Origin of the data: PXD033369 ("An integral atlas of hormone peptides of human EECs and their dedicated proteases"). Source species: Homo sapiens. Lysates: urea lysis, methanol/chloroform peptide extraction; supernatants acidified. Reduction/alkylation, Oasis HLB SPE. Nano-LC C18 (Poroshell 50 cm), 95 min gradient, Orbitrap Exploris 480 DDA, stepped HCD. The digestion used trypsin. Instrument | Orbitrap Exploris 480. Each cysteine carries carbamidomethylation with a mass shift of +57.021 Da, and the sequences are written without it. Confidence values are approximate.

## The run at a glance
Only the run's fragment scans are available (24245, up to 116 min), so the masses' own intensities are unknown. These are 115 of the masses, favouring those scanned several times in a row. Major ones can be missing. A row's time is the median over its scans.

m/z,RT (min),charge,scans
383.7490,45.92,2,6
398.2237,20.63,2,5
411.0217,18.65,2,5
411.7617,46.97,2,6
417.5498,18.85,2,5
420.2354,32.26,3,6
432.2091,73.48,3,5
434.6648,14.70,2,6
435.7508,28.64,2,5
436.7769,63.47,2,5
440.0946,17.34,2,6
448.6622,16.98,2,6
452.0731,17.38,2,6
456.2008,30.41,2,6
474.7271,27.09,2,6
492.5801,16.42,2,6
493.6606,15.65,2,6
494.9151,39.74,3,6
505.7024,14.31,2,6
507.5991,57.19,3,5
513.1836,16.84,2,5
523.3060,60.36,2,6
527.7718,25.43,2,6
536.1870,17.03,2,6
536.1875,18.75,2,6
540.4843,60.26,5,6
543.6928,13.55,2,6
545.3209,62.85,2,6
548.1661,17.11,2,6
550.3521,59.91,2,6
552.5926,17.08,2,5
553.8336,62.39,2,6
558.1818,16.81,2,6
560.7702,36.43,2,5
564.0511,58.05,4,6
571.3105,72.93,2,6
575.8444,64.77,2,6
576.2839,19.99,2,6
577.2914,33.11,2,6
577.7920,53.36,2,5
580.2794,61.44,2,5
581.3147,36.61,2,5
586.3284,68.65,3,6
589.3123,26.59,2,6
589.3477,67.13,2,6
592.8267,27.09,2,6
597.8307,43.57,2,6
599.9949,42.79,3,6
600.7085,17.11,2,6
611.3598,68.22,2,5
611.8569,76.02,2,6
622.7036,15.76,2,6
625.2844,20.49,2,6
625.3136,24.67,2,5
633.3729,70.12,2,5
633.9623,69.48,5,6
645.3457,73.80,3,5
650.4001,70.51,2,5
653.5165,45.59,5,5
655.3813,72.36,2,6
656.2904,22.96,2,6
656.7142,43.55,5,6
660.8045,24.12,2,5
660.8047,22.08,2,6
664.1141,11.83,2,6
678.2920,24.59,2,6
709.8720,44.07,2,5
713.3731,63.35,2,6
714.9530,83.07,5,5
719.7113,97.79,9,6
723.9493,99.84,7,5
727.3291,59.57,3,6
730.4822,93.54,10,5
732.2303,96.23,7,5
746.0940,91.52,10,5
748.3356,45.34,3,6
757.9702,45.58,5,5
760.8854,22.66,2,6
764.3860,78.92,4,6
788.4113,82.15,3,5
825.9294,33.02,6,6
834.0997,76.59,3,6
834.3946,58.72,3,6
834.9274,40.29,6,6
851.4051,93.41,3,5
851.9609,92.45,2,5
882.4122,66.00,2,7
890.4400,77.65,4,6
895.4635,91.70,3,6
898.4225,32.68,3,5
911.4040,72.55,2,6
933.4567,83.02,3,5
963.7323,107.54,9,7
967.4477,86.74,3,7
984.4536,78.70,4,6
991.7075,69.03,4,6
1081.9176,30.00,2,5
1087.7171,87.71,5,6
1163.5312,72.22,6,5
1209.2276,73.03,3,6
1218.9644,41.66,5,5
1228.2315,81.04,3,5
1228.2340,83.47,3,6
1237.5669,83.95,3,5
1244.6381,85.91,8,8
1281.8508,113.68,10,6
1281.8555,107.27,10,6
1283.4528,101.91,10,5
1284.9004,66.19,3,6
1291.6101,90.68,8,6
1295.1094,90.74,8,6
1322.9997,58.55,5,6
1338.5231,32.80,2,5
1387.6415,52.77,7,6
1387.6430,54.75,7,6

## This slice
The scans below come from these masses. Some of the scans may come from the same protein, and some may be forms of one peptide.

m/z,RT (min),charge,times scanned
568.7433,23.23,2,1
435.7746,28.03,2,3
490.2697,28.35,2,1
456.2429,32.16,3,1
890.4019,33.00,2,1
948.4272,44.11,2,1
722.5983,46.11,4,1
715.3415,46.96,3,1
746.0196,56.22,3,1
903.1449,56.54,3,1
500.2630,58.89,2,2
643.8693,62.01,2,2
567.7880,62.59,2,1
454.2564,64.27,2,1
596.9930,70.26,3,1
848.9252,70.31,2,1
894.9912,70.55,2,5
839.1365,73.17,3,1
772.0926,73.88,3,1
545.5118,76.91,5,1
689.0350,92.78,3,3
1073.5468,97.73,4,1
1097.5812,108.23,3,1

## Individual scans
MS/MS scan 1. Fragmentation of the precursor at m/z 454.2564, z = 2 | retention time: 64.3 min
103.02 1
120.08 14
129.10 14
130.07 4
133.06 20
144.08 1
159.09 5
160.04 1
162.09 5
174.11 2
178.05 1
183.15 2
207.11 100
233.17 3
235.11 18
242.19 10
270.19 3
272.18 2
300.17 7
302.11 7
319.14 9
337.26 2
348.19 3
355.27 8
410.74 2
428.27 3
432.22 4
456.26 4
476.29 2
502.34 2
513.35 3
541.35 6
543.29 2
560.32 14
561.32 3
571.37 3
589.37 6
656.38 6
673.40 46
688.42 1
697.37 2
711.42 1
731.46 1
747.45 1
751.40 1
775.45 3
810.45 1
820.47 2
Proposed sequence: SFLKIWN (confidence 99%)
Peaks accounted for: 207.11 = a2, 673.40 = y5, 133.06 = y1, 235.11 = b2, 120.08 = Imm-F, 560.32 = y4, 242.19 = internal LK, 319.14 = y2, 355.27 = internal LKI, 300.17 = internal IW, 302.11 = y2-NH3, 656.38 = y5-NH3, 541.35 = internal LKIW, 589.37 = b5, 159.09 = Imm-W, 432.22 = y3, 775.45 = b6, 428.27 = internal KIW, 348.19 = b3, 543.29 = y4-NH3, 502.34 = internal FLKI, 476.29 = b4, 410.74 = y6^2, 820.47 = y6, 272.18 = internal IW-CO, 747.45 = a6

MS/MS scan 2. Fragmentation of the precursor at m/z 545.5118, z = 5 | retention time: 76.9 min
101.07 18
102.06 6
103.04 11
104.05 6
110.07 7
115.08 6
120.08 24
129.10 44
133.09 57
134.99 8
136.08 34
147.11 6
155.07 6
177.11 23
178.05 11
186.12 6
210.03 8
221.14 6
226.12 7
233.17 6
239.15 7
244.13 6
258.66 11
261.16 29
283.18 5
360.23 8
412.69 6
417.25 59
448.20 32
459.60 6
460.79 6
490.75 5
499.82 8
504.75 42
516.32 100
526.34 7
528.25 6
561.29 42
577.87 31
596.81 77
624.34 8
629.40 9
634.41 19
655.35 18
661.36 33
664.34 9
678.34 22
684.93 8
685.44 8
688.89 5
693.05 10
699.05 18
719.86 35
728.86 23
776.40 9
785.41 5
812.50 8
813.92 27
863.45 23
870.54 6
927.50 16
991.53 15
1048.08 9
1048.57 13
Proposed sequence: N(+0.98)GQTREHALLAYTLGVKQLIVGVNK (confidence 90%)
Peaks accounted for: 516.32 = y5, 596.81 = b11^2, 417.25 = y4, 129.10 = y1-H2O, 561.29 = b10^2, 504.75 = b9^2, 719.86 = b13-H2O^2, 136.08 = Imm-Y, 661.36 = b18^3, 448.20 = b8^2, 577.87 = y11^2, 261.16 = y2, 813.92 = b15^2, 728.86 = b13^2, 863.45 = b16^2, 678.34 = b12^2, 634.41 = y12^2, 699.05 = b19^3, 101.07 = Imm-Q, 927.50 = b17^2, 991.53 = b18^2, 258.66 = y5^2, 629.40 = y6, 776.40 = b14-H2O^2, 1048.08 = b19^2, 499.82 = y9^2, 360.23 = y3, 685.44 = y13^2 13C, 684.93 = y13^2, 110.07 = Imm-H, 244.13 = y2-NH3, 102.06 = Imm-E, 412.69 = b7^2, 147.11 = y1, 870.54 = y8, 785.41 = b14^2

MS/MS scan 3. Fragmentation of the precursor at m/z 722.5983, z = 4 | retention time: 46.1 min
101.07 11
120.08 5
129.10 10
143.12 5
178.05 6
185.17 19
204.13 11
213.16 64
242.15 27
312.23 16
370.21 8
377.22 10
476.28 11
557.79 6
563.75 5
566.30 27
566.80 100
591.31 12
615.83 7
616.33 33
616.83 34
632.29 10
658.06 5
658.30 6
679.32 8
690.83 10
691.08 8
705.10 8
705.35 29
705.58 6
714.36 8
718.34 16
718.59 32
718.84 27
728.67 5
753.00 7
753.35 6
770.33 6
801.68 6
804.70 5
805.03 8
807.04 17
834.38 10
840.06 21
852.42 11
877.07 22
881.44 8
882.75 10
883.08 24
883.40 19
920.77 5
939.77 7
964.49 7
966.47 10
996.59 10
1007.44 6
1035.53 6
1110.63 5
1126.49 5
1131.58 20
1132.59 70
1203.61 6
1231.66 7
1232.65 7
Proposed sequence: AGLQVYNKCWKFEHCNFNDVTTR (confidence 99%)
Peaks accounted for: 718.59 = prec-NH3^4 13C, 705.35 = y6, 242.15 = b3, 718.84 = prec-NH3^4 13C2, 883.08 = y20^3 13C, 840.06 = y19^3, 807.04 = y18^3, 718.34 = prec-NH3^4, 591.31 = y5, 852.42 = y7, 476.28 = y4, 101.07 = a2, 377.22 = y3, 834.38 = y13^2, 966.47 = y8, 632.29 = y10^2, 882.75 = y20^3, 370.21 = b4, 805.03 = b19^3 13C, 881.44 = b14^2, 679.32 = b16^3, 1007.44 = y15^2, 770.33 = y12^2, 563.75 = y9^2, 1126.49 = y9, 120.08 = Imm-F, 804.70 = b19^3

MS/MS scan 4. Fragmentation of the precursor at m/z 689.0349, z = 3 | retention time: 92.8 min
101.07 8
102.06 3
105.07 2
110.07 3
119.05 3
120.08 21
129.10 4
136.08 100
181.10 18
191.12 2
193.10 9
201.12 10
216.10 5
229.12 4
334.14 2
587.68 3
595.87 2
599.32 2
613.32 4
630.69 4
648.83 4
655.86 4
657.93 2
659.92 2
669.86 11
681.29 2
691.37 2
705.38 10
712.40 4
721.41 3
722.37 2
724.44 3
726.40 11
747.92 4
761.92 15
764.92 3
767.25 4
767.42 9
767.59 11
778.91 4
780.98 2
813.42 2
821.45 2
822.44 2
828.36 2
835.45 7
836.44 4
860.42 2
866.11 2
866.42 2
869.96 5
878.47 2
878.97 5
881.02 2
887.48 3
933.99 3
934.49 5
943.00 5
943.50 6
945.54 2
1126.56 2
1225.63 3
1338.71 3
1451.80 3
Proposed sequence: unassigned

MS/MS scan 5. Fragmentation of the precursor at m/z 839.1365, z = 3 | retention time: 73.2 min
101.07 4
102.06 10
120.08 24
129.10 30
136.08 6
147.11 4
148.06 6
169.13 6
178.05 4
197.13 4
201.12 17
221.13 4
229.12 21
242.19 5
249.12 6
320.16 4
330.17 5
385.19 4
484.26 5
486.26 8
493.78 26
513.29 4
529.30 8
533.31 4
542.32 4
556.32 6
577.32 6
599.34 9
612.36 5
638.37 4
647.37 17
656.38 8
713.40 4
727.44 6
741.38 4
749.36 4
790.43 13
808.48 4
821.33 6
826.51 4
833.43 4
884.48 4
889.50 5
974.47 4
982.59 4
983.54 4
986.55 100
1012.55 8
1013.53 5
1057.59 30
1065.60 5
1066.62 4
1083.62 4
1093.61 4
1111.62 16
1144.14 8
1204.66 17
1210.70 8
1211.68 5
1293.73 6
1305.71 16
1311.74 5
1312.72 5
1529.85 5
Proposed sequence: VETGVLKPGMVVTFAPVNVTTEVK (confidence 99%)
Peaks accounted for: 986.55 = y9, 129.10 = y1-H2O, 1057.59 = y10, 493.78 = y9^2, 120.08 = Imm-F, 229.12 = b2, 201.12 = a2, 647.37 = b13-H2O^2, 1204.66 = y11, 1111.62 = b11, 1305.71 = y12, 790.43 = y7, 102.06 = Imm-E, 599.34 = b6, 486.26 = b5, 1210.70 = b12, 1012.55 = b10, 529.30 = y10^2, 656.38 = b13^2, 1144.14 = y22^2, 577.32 = y5, 249.12 = internal TF, 556.32 = b11^2, 169.13 = internal PV-CO, 1293.73 = b13-H2O, 727.44 = b7, 1529.85 = b15, 1311.74 = b13, 330.17 = b3, 242.19 = internal LK, 889.50 = y8, 221.13 = internal TF-CO, 197.13 = internal PV, 1093.61 = y21^2, 320.16 = internal TFA, 385.19 = internal PGMV, 147.11 = y1

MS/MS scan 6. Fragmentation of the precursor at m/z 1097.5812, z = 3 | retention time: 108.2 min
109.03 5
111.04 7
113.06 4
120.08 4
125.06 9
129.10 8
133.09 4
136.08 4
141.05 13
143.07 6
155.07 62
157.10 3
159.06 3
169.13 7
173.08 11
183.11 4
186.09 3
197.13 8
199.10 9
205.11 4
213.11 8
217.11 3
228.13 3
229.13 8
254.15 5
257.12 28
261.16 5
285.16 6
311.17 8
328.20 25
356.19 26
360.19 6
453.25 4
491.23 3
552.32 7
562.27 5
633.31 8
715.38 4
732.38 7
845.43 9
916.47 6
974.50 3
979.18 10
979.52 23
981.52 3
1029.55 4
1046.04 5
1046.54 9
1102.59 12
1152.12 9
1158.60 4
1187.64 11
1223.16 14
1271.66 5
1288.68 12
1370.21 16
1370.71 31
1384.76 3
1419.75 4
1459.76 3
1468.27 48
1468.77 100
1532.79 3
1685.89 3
Proposed sequence: VGAGAPVYMAAVLEYLTAEILELAGNAARDNK (confidence 99%)
Peaks accounted for: 1468.77 = y27^2 13C, 1468.27 = y27^2, 1370.71 = y25^2 13C, 257.12 = internal NAA, 356.19 = b5, 328.20 = a5, 1370.21 = y25^2, 1223.16 = y23^2, 1102.59 = y20^2, 1288.68 = y24^2, 1187.64 = y22^2, 1046.54 = y19^2 13C, 845.43 = y8, 1152.12 = y21^2, 129.10 = a2, 633.31 = internal PVYMAA, 552.32 = b7, 916.47 = y9, 360.19 = internal PVY, 285.16 = b4, 1046.04 = y19^2, 1271.66 = y12, 261.16 = y2, 562.27 = internal PVYMA, 715.38 = b8, 1158.60 = y11, 1029.55 = y10, 453.25 = b6, 136.08 = Imm-Y, 1419.75 = y26^2, 981.52 = y18^2, 1685.89 = y16, 491.23 = internal PVYM, 228.13 = b3, 1384.76 = y13, 157.10 = b2, 1459.76 = y27-NH3^2, 186.09 = internal GAG

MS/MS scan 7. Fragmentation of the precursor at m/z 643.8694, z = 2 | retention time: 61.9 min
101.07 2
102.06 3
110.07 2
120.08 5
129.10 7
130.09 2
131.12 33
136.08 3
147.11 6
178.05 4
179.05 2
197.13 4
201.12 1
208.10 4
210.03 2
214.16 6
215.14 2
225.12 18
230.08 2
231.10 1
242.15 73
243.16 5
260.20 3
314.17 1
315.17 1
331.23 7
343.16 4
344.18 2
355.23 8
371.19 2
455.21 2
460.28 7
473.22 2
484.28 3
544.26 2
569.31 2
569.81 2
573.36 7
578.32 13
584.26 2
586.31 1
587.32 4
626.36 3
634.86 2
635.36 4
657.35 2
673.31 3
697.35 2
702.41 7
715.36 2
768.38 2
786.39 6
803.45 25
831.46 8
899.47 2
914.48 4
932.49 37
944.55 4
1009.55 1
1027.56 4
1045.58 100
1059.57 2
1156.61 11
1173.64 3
Proposed sequence: LQLETEIEALK (confidence 99%)
Peaks accounted for: 1045.58 = y9, 242.15 = b2, 932.49 = y8, 803.45 = y7, 225.12 = b2-NH3, 578.32 = y10-H2O^2, 1156.61 = y10-NH3, 355.23 = b3, 129.10 = y1-H2O, 460.28 = y4, 702.41 = y6, 573.36 = y5, 331.23 = y3, 214.16 = a2, 147.11 = y1, 635.36 = prec-NH3^2, 914.48 = y8-H2O, 587.32 = y10^2, 102.06 = Imm-E, 1173.64 = y10, 260.20 = y2, 484.28 = b4, 473.22 = internal LETE, 130.09 = y1-NH3, 371.19 = internal QLE, 344.18 = internal LET, 634.86 = prec-H2O^2, 101.07 = Imm-Q, 697.35 = b6-NH3, 231.10 = internal ET, 314.17 = internal IEA

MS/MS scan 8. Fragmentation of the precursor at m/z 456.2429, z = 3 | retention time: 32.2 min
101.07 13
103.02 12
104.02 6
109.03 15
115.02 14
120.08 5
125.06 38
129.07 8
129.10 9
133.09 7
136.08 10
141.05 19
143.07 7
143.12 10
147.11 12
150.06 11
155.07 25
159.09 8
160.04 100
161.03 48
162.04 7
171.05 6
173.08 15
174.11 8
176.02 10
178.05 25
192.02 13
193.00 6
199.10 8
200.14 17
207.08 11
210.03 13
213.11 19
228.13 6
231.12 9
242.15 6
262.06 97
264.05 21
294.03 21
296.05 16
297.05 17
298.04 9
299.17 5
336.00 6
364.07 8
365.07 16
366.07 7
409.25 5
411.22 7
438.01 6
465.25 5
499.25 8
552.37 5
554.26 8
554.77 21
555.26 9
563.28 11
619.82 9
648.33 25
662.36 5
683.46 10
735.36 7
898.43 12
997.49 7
Proposed sequence: AGLQVYNKCWK (confidence 90%)
Peaks accounted for: 648.33 = y10^2, 554.77 = y8-NH3^2, 101.07 = a2, 898.43 = y6, 147.11 = y1, 563.28 = y8^2, 136.08 = Imm-Y, 619.82 = y9^2, 129.10 = y1-H2O, 159.09 = Imm-W, 129.07 = b2, 499.25 = y7^2, 997.49 = y7, 735.36 = y5, 242.15 = b3

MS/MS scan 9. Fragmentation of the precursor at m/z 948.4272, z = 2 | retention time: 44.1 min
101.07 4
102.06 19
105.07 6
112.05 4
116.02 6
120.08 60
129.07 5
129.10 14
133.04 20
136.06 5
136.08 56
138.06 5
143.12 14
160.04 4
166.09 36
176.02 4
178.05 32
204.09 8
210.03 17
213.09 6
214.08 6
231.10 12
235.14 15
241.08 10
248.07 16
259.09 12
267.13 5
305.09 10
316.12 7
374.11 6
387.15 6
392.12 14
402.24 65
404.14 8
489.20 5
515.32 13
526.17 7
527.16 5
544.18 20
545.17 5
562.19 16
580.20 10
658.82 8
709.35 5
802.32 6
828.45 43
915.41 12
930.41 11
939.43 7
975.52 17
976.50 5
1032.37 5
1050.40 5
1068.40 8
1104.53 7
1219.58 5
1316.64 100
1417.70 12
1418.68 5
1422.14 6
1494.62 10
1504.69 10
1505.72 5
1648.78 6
Proposed sequence: SCGSSTPDEFPTDIPGTK (confidence 99%)
Peaks accounted for: 1316.64 = y12, 402.24 = y4, 120.08 = Imm-F, 828.45 = y8, 133.04 = Imm-C(cam), 102.06 = Imm-E, 975.52 = y9, 248.07 = b2, 562.19 = b6-H2O, 392.12 = b4, 129.10 = y1-H2O, 515.32 = y5, 1417.70 = y13, 1494.62 = b14, 305.09 = b3, 580.20 = b6, 658.82 = y12^2, 1068.40 = b10, 939.43 = prec-H2O^2, 213.09 = internal PD, 374.11 = b4-H2O, 1648.78 = y16, 709.35 = y13^2, 1050.40 = b10-H2O, 1219.58 = y11, 489.20 = internal PDEF

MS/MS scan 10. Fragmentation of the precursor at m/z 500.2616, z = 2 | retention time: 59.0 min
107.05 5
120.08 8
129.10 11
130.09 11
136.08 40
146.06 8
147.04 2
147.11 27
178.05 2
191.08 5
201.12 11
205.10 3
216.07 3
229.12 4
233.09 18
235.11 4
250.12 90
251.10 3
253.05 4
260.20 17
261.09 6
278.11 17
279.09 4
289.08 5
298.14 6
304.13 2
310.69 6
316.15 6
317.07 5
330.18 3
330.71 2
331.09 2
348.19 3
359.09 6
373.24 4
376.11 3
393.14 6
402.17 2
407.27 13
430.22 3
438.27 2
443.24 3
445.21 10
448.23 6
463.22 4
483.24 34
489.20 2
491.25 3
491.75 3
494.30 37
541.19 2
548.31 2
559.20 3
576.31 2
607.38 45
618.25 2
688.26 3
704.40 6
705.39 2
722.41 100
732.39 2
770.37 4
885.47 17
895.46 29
Proposed sequence: NYDLSFLK (confidence 99%)
Peaks accounted for: 722.41 = y6, 250.12 = a2, 607.38 = y5, 136.08 = Imm-Y, 494.30 = y4, 147.11 = y1, 260.20 = y2, 885.47 = y7, 278.11 = b2, 407.27 = y3, 130.09 = y1-NH3, 201.12 = internal LS, 129.10 = y1-H2O, 120.08 = Imm-F, 704.40 = y6-H2O, 261.09 = b2-NH3, 316.15 = internal DLS, 298.14 = internal DLS-H2O, 393.14 = b3, 229.12 = internal DL, 463.22 = internal DLSF, 235.11 = internal SF, 376.11 = b3-NH3, 491.75 = prec-NH3^2, 443.24 = y7^2, 348.19 = internal LSF, 330.18 = internal LSF-H2O, 491.25 = prec-H2O^2, 489.20 = b4-NH3

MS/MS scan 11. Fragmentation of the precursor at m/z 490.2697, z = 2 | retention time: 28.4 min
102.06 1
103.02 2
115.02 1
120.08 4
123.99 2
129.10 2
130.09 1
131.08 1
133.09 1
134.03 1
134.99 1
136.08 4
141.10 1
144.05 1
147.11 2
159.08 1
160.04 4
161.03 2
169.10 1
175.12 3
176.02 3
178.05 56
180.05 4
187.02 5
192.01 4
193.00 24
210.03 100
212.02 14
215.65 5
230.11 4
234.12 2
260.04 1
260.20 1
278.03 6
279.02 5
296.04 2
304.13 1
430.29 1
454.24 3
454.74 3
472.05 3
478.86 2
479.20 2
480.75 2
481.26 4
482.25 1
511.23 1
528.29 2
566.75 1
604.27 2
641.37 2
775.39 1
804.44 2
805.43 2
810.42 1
Proposed sequence: ASYLDRVR (confidence 70%)
Peaks accounted for: 136.08 = Imm-Y, 481.26 = prec-H2O^2, 175.12 = y1, 528.29 = y4-NH3, 641.37 = y5-NH3, 804.44 = y6-NH3, 805.43 = b7, 159.08 = b2, 304.13 = b3-H2O, 131.08 = a2, 430.29 = y3

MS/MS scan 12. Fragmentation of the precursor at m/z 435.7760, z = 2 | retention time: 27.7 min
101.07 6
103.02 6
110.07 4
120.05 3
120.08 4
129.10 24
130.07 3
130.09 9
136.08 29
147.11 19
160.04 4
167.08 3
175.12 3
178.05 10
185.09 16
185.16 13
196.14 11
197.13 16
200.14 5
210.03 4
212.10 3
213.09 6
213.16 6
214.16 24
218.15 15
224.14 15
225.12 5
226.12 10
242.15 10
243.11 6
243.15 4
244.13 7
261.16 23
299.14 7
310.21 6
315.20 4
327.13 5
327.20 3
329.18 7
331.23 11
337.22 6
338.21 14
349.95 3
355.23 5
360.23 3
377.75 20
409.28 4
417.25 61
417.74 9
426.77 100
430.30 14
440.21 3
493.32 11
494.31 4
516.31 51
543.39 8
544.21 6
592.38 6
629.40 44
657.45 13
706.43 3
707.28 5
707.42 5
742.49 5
Against scan 2, the neutral mass is about 1852.99 Da lighter. Recurring here: scan 2's y1, y2, y3, y4, y5 and y6.
Proposed sequence: QLIVGVNK (confidence 99%)
Peaks accounted for: 426.77 = prec-H2O^2, 417.25 = y4, 516.31 = y5, 629.40 = y6, 214.16 = a2, 129.10 = y1-H2O, 261.16 = y2, 147.11 = y1, 224.14 = b2-H2O, 338.21 = b3-NH3, 185.16 = internal IV-CO, 493.32 = b5-H2O, 242.15 = b2, 130.09 = y1-NH3, 244.13 = y2-NH3, 213.16 = internal IV, 337.22 = b3-H2O, 592.38 = b6-H2O, 101.07 = a1, 742.49 = y7, 355.23 = b3, 225.12 = b2-NH3, 707.42 = b7-NH3, 315.20 = y6^2, 243.15 = y2-H2O, 706.43 = b7-H2O, 360.23 = y3
Probably mixed in: DPNIVIAK [z=2] - 213.09 = b2, 218.15 = y2, 327.13 = b3, 331.23 = y3, 430.30 = y4, 440.21 = b4, 543.39 = y5

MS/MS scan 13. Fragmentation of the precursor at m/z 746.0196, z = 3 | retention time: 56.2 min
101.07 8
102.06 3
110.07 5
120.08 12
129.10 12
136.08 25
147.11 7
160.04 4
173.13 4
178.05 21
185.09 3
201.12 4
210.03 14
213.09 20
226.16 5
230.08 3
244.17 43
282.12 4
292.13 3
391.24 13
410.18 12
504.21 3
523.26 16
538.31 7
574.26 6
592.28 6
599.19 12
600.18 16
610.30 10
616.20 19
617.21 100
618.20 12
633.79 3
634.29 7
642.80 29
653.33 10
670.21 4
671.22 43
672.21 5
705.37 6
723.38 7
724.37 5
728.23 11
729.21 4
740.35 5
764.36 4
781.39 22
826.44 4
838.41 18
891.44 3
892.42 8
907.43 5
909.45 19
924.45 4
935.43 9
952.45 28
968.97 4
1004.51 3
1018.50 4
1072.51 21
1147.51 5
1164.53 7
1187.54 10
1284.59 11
Proposed sequence: GSHQISLDNPDYQQDFFPK (confidence 99%)
Peaks accounted for: 244.17 = y2, 642.80 = y10^2, 952.45 = b9, 136.08 = Imm-Y, 781.39 = y6, 1072.51 = y8, 213.09 = internal PD, 909.45 = y7, 838.41 = b8, 523.26 = b5, 391.24 = y3, 410.18 = b4, 120.08 = Imm-F, 129.10 = y1-H2O, 1284.59 = y10, 610.30 = b6, 653.33 = y5, 1187.54 = y9, 935.43 = b9-NH3, 892.42 = y7-NH3, 101.07 = Imm-Q, 1164.53 = b11, 147.11 = y1, 634.29 = y10-NH3^2, 723.38 = b7, 574.26 = b11-NH3^2, 705.37 = b7-H2O, 592.28 = b6-H2O, 740.35 = prec-NH3^3, 110.07 = Imm-H, 226.16 = y2-H2O, 1147.51 = b11-NH3, 764.36 = y6-NH3, 173.13 = internal IS-CO, 201.12 = internal IS, 282.12 = b3, 968.97 = y16-H2O^2, 924.45 = a9, 185.09 = internal PD-CO, 891.44 = y7-H2O, 504.21 = internal PDYQ, 633.79 = y10-H2O^2, 230.08 = internal DN, 292.13 = internal YQ

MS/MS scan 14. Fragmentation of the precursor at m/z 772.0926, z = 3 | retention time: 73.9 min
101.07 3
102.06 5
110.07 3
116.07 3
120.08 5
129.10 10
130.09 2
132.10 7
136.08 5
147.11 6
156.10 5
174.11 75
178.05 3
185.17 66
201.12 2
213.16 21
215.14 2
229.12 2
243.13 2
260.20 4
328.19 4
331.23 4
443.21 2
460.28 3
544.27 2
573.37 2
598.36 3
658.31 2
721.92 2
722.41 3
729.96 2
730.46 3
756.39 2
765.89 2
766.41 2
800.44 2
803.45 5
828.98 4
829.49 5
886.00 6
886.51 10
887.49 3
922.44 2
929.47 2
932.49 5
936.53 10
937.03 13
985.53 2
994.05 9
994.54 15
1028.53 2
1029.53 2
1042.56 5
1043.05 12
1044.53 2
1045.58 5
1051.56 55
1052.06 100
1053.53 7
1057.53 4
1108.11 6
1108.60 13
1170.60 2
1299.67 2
Against scan 7, this peptide measures about 1027.53 Da heavier. The peaks in common include scan 7's y1, y2, y3, y4, y5, y7, y8 and y9.
Proposed sequence: VIDDTNITRLQLETEIEALK (confidence 99%)
Peaks accounted for: 185.17 = a2, 1051.56 = y18^2, 213.16 = b2, 994.54 = y17^2 13C, 937.03 = y16^2 13C, 1043.05 = y18-NH3^2, 886.51 = y15^2 13C, 129.10 = y1-H2O, 936.53 = y16^2, 994.05 = y17^2, 886.00 = y15^2, 147.11 = y1, 1108.11 = y19^2, 102.06 = Imm-E, 1045.58 = y9, 932.49 = y8, 1042.56 = y18-H2O^2, 803.45 = y7, 828.98 = y14^2, 331.23 = y3, 260.20 = y2, 328.19 = b3, 101.07 = Imm-Q, 460.28 = y4, 573.37 = y5, 721.92 = y12^2, 201.12 = internal ID-CO, 985.53 = y17-NH3^2, 229.12 = internal ID, 130.09 = y1-NH3, 443.21 = b4, 544.27 = b5, 1028.53 = b9, 243.13 = internal LE, 215.14 = internal IT, 766.41 = prec-NH3^3, 658.31 = b6

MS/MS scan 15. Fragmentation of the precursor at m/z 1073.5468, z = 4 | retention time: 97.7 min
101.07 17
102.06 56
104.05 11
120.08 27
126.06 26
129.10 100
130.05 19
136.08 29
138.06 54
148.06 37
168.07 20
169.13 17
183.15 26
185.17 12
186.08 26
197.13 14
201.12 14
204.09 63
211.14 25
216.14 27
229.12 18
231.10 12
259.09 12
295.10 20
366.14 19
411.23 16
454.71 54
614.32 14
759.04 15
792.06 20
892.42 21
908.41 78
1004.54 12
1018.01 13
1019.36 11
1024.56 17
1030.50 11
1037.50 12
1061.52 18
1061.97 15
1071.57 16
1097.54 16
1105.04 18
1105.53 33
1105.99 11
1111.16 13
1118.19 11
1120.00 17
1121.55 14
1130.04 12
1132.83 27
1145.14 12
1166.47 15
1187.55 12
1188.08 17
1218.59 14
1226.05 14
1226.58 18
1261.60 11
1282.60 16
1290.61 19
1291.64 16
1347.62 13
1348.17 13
Proposed sequence: not identified

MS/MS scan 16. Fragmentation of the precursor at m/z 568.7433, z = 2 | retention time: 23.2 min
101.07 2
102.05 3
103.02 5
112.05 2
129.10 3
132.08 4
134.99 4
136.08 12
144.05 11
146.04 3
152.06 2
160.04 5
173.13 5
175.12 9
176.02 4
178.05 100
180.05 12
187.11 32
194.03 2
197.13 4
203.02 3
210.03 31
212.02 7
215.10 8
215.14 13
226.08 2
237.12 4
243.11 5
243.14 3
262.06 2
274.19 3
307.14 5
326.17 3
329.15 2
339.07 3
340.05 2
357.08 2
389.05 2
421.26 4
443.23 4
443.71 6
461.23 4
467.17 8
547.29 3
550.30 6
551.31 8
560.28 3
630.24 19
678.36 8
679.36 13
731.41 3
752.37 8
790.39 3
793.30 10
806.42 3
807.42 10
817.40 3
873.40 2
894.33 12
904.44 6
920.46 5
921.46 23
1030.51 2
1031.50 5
Proposed sequence: ELTYYCCK (confidence 85%)
Peaks accounted for: 630.24 = y4, 215.14 = a2, 136.08 = Imm-Y, 793.30 = y5, 467.17 = y3, 307.14 = y2, 326.17 = b3-H2O, 129.10 = y1-H2O, 243.14 = b2, 102.05 = a1

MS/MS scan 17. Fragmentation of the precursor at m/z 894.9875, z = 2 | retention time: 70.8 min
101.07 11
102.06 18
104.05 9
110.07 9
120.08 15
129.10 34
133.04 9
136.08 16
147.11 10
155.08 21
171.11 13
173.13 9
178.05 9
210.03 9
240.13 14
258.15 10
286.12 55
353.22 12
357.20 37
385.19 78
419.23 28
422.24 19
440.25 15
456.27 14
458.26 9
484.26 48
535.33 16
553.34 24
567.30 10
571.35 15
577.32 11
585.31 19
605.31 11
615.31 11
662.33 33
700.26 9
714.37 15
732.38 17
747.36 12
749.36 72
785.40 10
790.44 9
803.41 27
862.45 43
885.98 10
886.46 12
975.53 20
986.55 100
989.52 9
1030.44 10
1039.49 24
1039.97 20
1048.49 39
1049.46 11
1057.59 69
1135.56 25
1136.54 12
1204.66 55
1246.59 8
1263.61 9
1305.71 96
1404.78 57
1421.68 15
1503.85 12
Compared with scan 5, this peptide measures about 726.43 Da lighter. Shared peaks include that scan's y1, y5, y7, y9, y10, y11 and y12. Moved by the same mass: scan 5's b10 to 286.12 (b3 here), b11 to 385.19 (b4 here), b12 to 484.26 (b5 here), b13 to 585.31 (b6 here), b15 to 803.41 (b8 here).
Proposed sequence: PGMVVTFAPVNVTTEVK (confidence 99%)
Peaks accounted for: 986.55 = y9, 1305.71 = y12, 385.19 = b4, 1057.59 = y10, 1404.78 = y13, 1204.66 = y11, 286.12 = b3, 484.26 = b5, 357.20 = a4, 129.10 = y1-H2O, 803.41 = b8, 155.08 = b2, 585.31 = b6, 102.06 = Imm-E, 732.38 = b7, 714.37 = b7-H2O, 120.08 = Imm-F, 456.27 = a5, 1503.85 = y14, 577.32 = y5, 147.11 = y1, 567.30 = b6-H2O, 785.40 = b8-H2O, 885.98 = prec-H2O^2, 104.05 = Imm-M, 458.26 = y4-H2O, 790.44 = y7

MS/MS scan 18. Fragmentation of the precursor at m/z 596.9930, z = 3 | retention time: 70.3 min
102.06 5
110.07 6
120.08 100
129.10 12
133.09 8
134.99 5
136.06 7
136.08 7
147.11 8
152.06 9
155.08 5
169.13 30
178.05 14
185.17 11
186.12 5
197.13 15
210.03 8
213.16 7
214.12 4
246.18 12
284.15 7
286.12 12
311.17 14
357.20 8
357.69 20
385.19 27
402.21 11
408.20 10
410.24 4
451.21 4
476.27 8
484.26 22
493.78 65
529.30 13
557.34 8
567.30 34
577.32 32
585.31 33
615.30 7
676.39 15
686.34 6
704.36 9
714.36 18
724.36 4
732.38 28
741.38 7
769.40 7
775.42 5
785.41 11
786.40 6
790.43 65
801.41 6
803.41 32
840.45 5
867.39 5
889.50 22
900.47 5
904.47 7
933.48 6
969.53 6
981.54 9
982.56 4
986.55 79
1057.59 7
The same neutral mass as scan 17, at another charge. The peaks in common include scan 17's b6, b7, b8, y1, y5, y7, y9 and y10.
Proposed sequence: PGMVVTFAPVNVTTEVK (confidence 99%)
Peaks accounted for: 120.08 = Imm-F, 986.55 = y9, 493.78 = y9^2, 790.43 = y7, 567.30 = b6-H2O, 585.31 = b6, 803.41 = b8, 577.32 = y5, 169.13 = internal PV-CO, 732.38 = b7, 385.19 = b4, 484.26 = b5, 889.50 = y8, 714.36 = b7-H2O, 676.39 = y6, 197.13 = internal PV, 311.17 = internal PVN, 529.30 = y10^2, 286.12 = b3, 246.18 = y2, 129.10 = y1-H2O, 785.41 = b8-H2O, 357.20 = a4, 147.11 = y1, 476.27 = y4, 1057.59 = y10, 969.53 = y9-NH3, 900.47 = b9, 186.12 = internal VN-CO, 775.42 = a8, 155.08 = b2, 102.06 = Imm-E, 410.24 = internal PVNV, 214.12 = internal VN

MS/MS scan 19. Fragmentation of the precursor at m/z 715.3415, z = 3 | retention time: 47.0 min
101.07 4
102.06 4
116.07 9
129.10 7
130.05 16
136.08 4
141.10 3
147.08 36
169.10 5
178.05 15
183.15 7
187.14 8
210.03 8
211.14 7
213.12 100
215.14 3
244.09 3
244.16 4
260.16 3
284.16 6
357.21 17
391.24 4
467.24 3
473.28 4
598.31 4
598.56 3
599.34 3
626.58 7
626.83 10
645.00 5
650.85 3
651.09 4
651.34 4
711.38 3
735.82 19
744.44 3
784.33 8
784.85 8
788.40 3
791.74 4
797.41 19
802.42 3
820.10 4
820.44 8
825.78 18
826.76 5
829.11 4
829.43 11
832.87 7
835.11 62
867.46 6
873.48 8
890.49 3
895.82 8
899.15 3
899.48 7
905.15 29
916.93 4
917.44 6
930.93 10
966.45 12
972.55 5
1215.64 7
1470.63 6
Proposed sequence: CPPCTPERLAACGPPPVAPP (confidence 85%)
Peaks accounted for: 213.12 = y2, 735.82 = b13^2, 966.45 = b18^2, 930.93 = b17^2, 116.07 = y1, 832.87 = b15^2, 284.16 = y3, 1470.63 = b13, 102.06 = Imm-E, 391.24 = internal PPPV

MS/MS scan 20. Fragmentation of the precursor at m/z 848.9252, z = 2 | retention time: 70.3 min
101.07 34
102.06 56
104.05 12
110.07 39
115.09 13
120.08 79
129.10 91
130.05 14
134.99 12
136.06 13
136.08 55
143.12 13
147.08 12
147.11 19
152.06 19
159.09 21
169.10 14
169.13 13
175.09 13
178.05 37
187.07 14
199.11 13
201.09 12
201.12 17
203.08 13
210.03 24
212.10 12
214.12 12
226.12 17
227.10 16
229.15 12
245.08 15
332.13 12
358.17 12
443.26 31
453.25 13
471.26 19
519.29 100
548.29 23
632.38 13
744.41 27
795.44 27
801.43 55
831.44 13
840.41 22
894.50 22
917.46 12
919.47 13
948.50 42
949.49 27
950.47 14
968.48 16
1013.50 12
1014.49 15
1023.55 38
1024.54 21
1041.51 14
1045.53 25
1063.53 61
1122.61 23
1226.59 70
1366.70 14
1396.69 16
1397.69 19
Proposed sequence: GGVSGLYDFGPVGCALK (confidence 99%)
Peaks accounted for: 129.10 = y1-H2O, 120.08 = Imm-F, 1226.59 = y11, 1063.53 = y10, 136.08 = Imm-Y, 801.43 = y8, 948.50 = y9, 443.26 = a6, 744.41 = y7, 548.29 = y5, 840.41 = prec-NH3^2, 147.11 = y1, 471.26 = b6, 1397.69 = y13 13C, 1396.69 = y13, 453.25 = b6-H2O, 358.17 = b5, 214.12 = b3

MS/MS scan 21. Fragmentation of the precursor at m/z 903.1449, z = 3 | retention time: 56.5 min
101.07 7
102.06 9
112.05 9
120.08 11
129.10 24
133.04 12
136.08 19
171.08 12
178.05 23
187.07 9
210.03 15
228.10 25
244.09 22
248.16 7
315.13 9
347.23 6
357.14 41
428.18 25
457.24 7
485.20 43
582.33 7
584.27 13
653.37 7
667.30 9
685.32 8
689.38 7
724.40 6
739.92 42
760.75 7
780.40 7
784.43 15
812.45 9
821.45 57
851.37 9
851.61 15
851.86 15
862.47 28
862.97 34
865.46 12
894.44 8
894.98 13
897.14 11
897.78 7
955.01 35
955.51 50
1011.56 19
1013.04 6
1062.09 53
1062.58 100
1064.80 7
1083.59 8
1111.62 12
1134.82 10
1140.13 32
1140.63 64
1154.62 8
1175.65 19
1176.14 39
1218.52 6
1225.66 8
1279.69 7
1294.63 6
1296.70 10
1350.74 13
Proposed sequence: unassigned

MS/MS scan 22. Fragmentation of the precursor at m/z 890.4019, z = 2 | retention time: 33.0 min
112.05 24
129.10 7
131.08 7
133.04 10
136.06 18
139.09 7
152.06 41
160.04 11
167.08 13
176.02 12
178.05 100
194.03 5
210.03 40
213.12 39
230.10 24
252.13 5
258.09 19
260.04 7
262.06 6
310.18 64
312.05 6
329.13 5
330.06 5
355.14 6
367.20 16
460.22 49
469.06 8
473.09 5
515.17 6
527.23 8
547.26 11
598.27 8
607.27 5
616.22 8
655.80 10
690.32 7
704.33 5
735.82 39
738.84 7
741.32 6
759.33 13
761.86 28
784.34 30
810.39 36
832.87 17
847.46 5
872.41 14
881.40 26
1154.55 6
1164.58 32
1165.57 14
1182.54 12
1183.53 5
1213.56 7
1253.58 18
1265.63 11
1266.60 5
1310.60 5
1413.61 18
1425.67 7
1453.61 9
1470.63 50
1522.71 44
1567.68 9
Compared with scan 19, the neutral mass is about 364.21 Da lighter. The peaks in common include scan 19's b13, b13^2, b15^2 and y2. Shifted by that mass, divided by the ion's charge: that scan's b18^2 to 784.34 (b14^2 here).
Proposed sequence: CPPCTPERLAACGPPP (confidence 99%)
Peaks accounted for: 310.18 = y3, 1470.63 = b13, 1522.71 = y14, 735.82 = b13^2, 213.12 = y2, 810.39 = y15^2, 1164.58 = y11, 784.34 = b14^2, 761.86 = y14^2, 881.40 = prec-H2O^2, 230.10 = a2, 258.09 = b2, 1253.58 = b11, 1413.61 = b12, 832.87 = b15^2, 367.20 = y4, 1182.54 = b10, 1265.63 = y12, 133.04 = a1, 1567.68 = b14, 1453.61 = b13-NH3, 616.22 = b5, 527.23 = y5, 1425.67 = y13, 355.14 = b3, 515.17 = b4, 252.13 = internal GPP, 704.33 = y13-H2O^2

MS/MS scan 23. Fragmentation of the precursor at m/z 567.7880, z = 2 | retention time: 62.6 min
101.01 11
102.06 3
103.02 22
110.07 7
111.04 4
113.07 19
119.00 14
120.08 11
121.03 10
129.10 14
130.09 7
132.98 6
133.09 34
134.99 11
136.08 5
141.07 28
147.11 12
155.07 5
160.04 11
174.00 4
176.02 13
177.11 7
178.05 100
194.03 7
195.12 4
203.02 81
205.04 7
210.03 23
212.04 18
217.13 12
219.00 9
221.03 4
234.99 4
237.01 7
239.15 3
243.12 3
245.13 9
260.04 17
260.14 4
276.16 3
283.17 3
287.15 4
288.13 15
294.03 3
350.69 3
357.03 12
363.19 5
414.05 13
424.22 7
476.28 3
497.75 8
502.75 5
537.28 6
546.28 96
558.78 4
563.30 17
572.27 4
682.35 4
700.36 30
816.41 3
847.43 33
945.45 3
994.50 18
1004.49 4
Proposed sequence: LENGGTSLSEK (confidence 99%)
Peaks accounted for: 546.28 = y5-NH3, 563.30 = y5, 129.10 = y1-H2O, 147.11 = y1, 130.09 = y1-NH3, 363.19 = y3, 572.27 = b6, 558.78 = prec-H2O^2, 476.28 = y4, 102.06 = Imm-E, 276.16 = y2

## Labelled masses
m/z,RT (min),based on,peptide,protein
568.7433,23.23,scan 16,ELTYYCCK,CD59
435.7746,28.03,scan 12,QLIVGVNK,EEF1A1 (or a close relative)
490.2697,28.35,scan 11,ASYLDRVR (uncertain),"KRT18 (or a close relative), if the peptide is right"
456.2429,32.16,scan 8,AGLQVYNKCWK,CD59
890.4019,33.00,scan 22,CPPCTPERLAACGPPP,IGFBP2
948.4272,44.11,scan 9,SCGSSTPDEFPTDIPGTK,EIF2S3
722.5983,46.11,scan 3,AGLQVYNKCWKFEHCNFNDVTTR,CD59
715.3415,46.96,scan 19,CPPCTPERLAACGPPPVAPP,IGFBP2
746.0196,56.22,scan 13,GSHQISLDNPDYQQDFFPK,EGFR
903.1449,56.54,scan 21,not assigned,-
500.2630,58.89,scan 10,NYDLSFLK,EGFR
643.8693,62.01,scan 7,LQLETEIEALK,KRT18 (or a close relative)
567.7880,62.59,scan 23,LENGGTSLSEK,CD59
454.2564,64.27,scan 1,SFLKIWN,GNB2 (or a close relative)
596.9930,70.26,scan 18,PGMVVTFAPVNVTTEVK,EEF1A1 (or a close relative)
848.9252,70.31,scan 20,GGVSGLYDFGPVGCALK,GARS1
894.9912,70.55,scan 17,PGMVVTFAPVNVTTEVK,EEF1A1 (or a close relative)
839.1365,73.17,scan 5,VETGVLKPGMVVTFAPVNVTTEVK,EEF1A1 (or a close relative)
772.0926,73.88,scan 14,VIDDTNITRLQLETEIEALK,KRT18 (or a close relative)
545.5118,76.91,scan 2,N(+0.98)GQTREHALLAYTLGVKQLIVGVNK,EEF1A1 (or a close relative)
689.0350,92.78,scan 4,not assigned,-
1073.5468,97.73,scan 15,not assigned,-
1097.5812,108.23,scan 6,VGAGAPVYMAAVLEYLTAEILELAGNAARDNK,H2AC18 (or a close relative)

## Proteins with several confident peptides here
- Scans 2, 5, 12, 17 and 18: 4 peptides of Elongation factor 1-alpha 1 (EEF1A1, P68104). These scans cover residues 130-154 and 267-290 of its 462 residues. Each could also come from a close relative.
- Scans 3, 8, 16 and 23: 4 peptides of CD59 glycoprotein (CD59, P13987). These scans cover residues 56-78, 83-90 and 100-110 of its 128 residues.
- Scans 7 and 14: 2 peptides of Keratin, type I cytoskeletal 18 (KRT18, P05783). These scans cover residues 188-207 of its 430 residues. Scan 11 may belong here too.
- Scans 10 and 13: 2 peptides of Epidermal growth factor receptor (EGFR, P00533). These scans cover residues 73-80 and 1161-1179 of its 1210 residues.
- Scans 19 and 22: 2 peptides of Insulin-like growth factor-binding protein 2 (IGFBP2, P18065). These scans cover residues 42-61 of its 325 residues.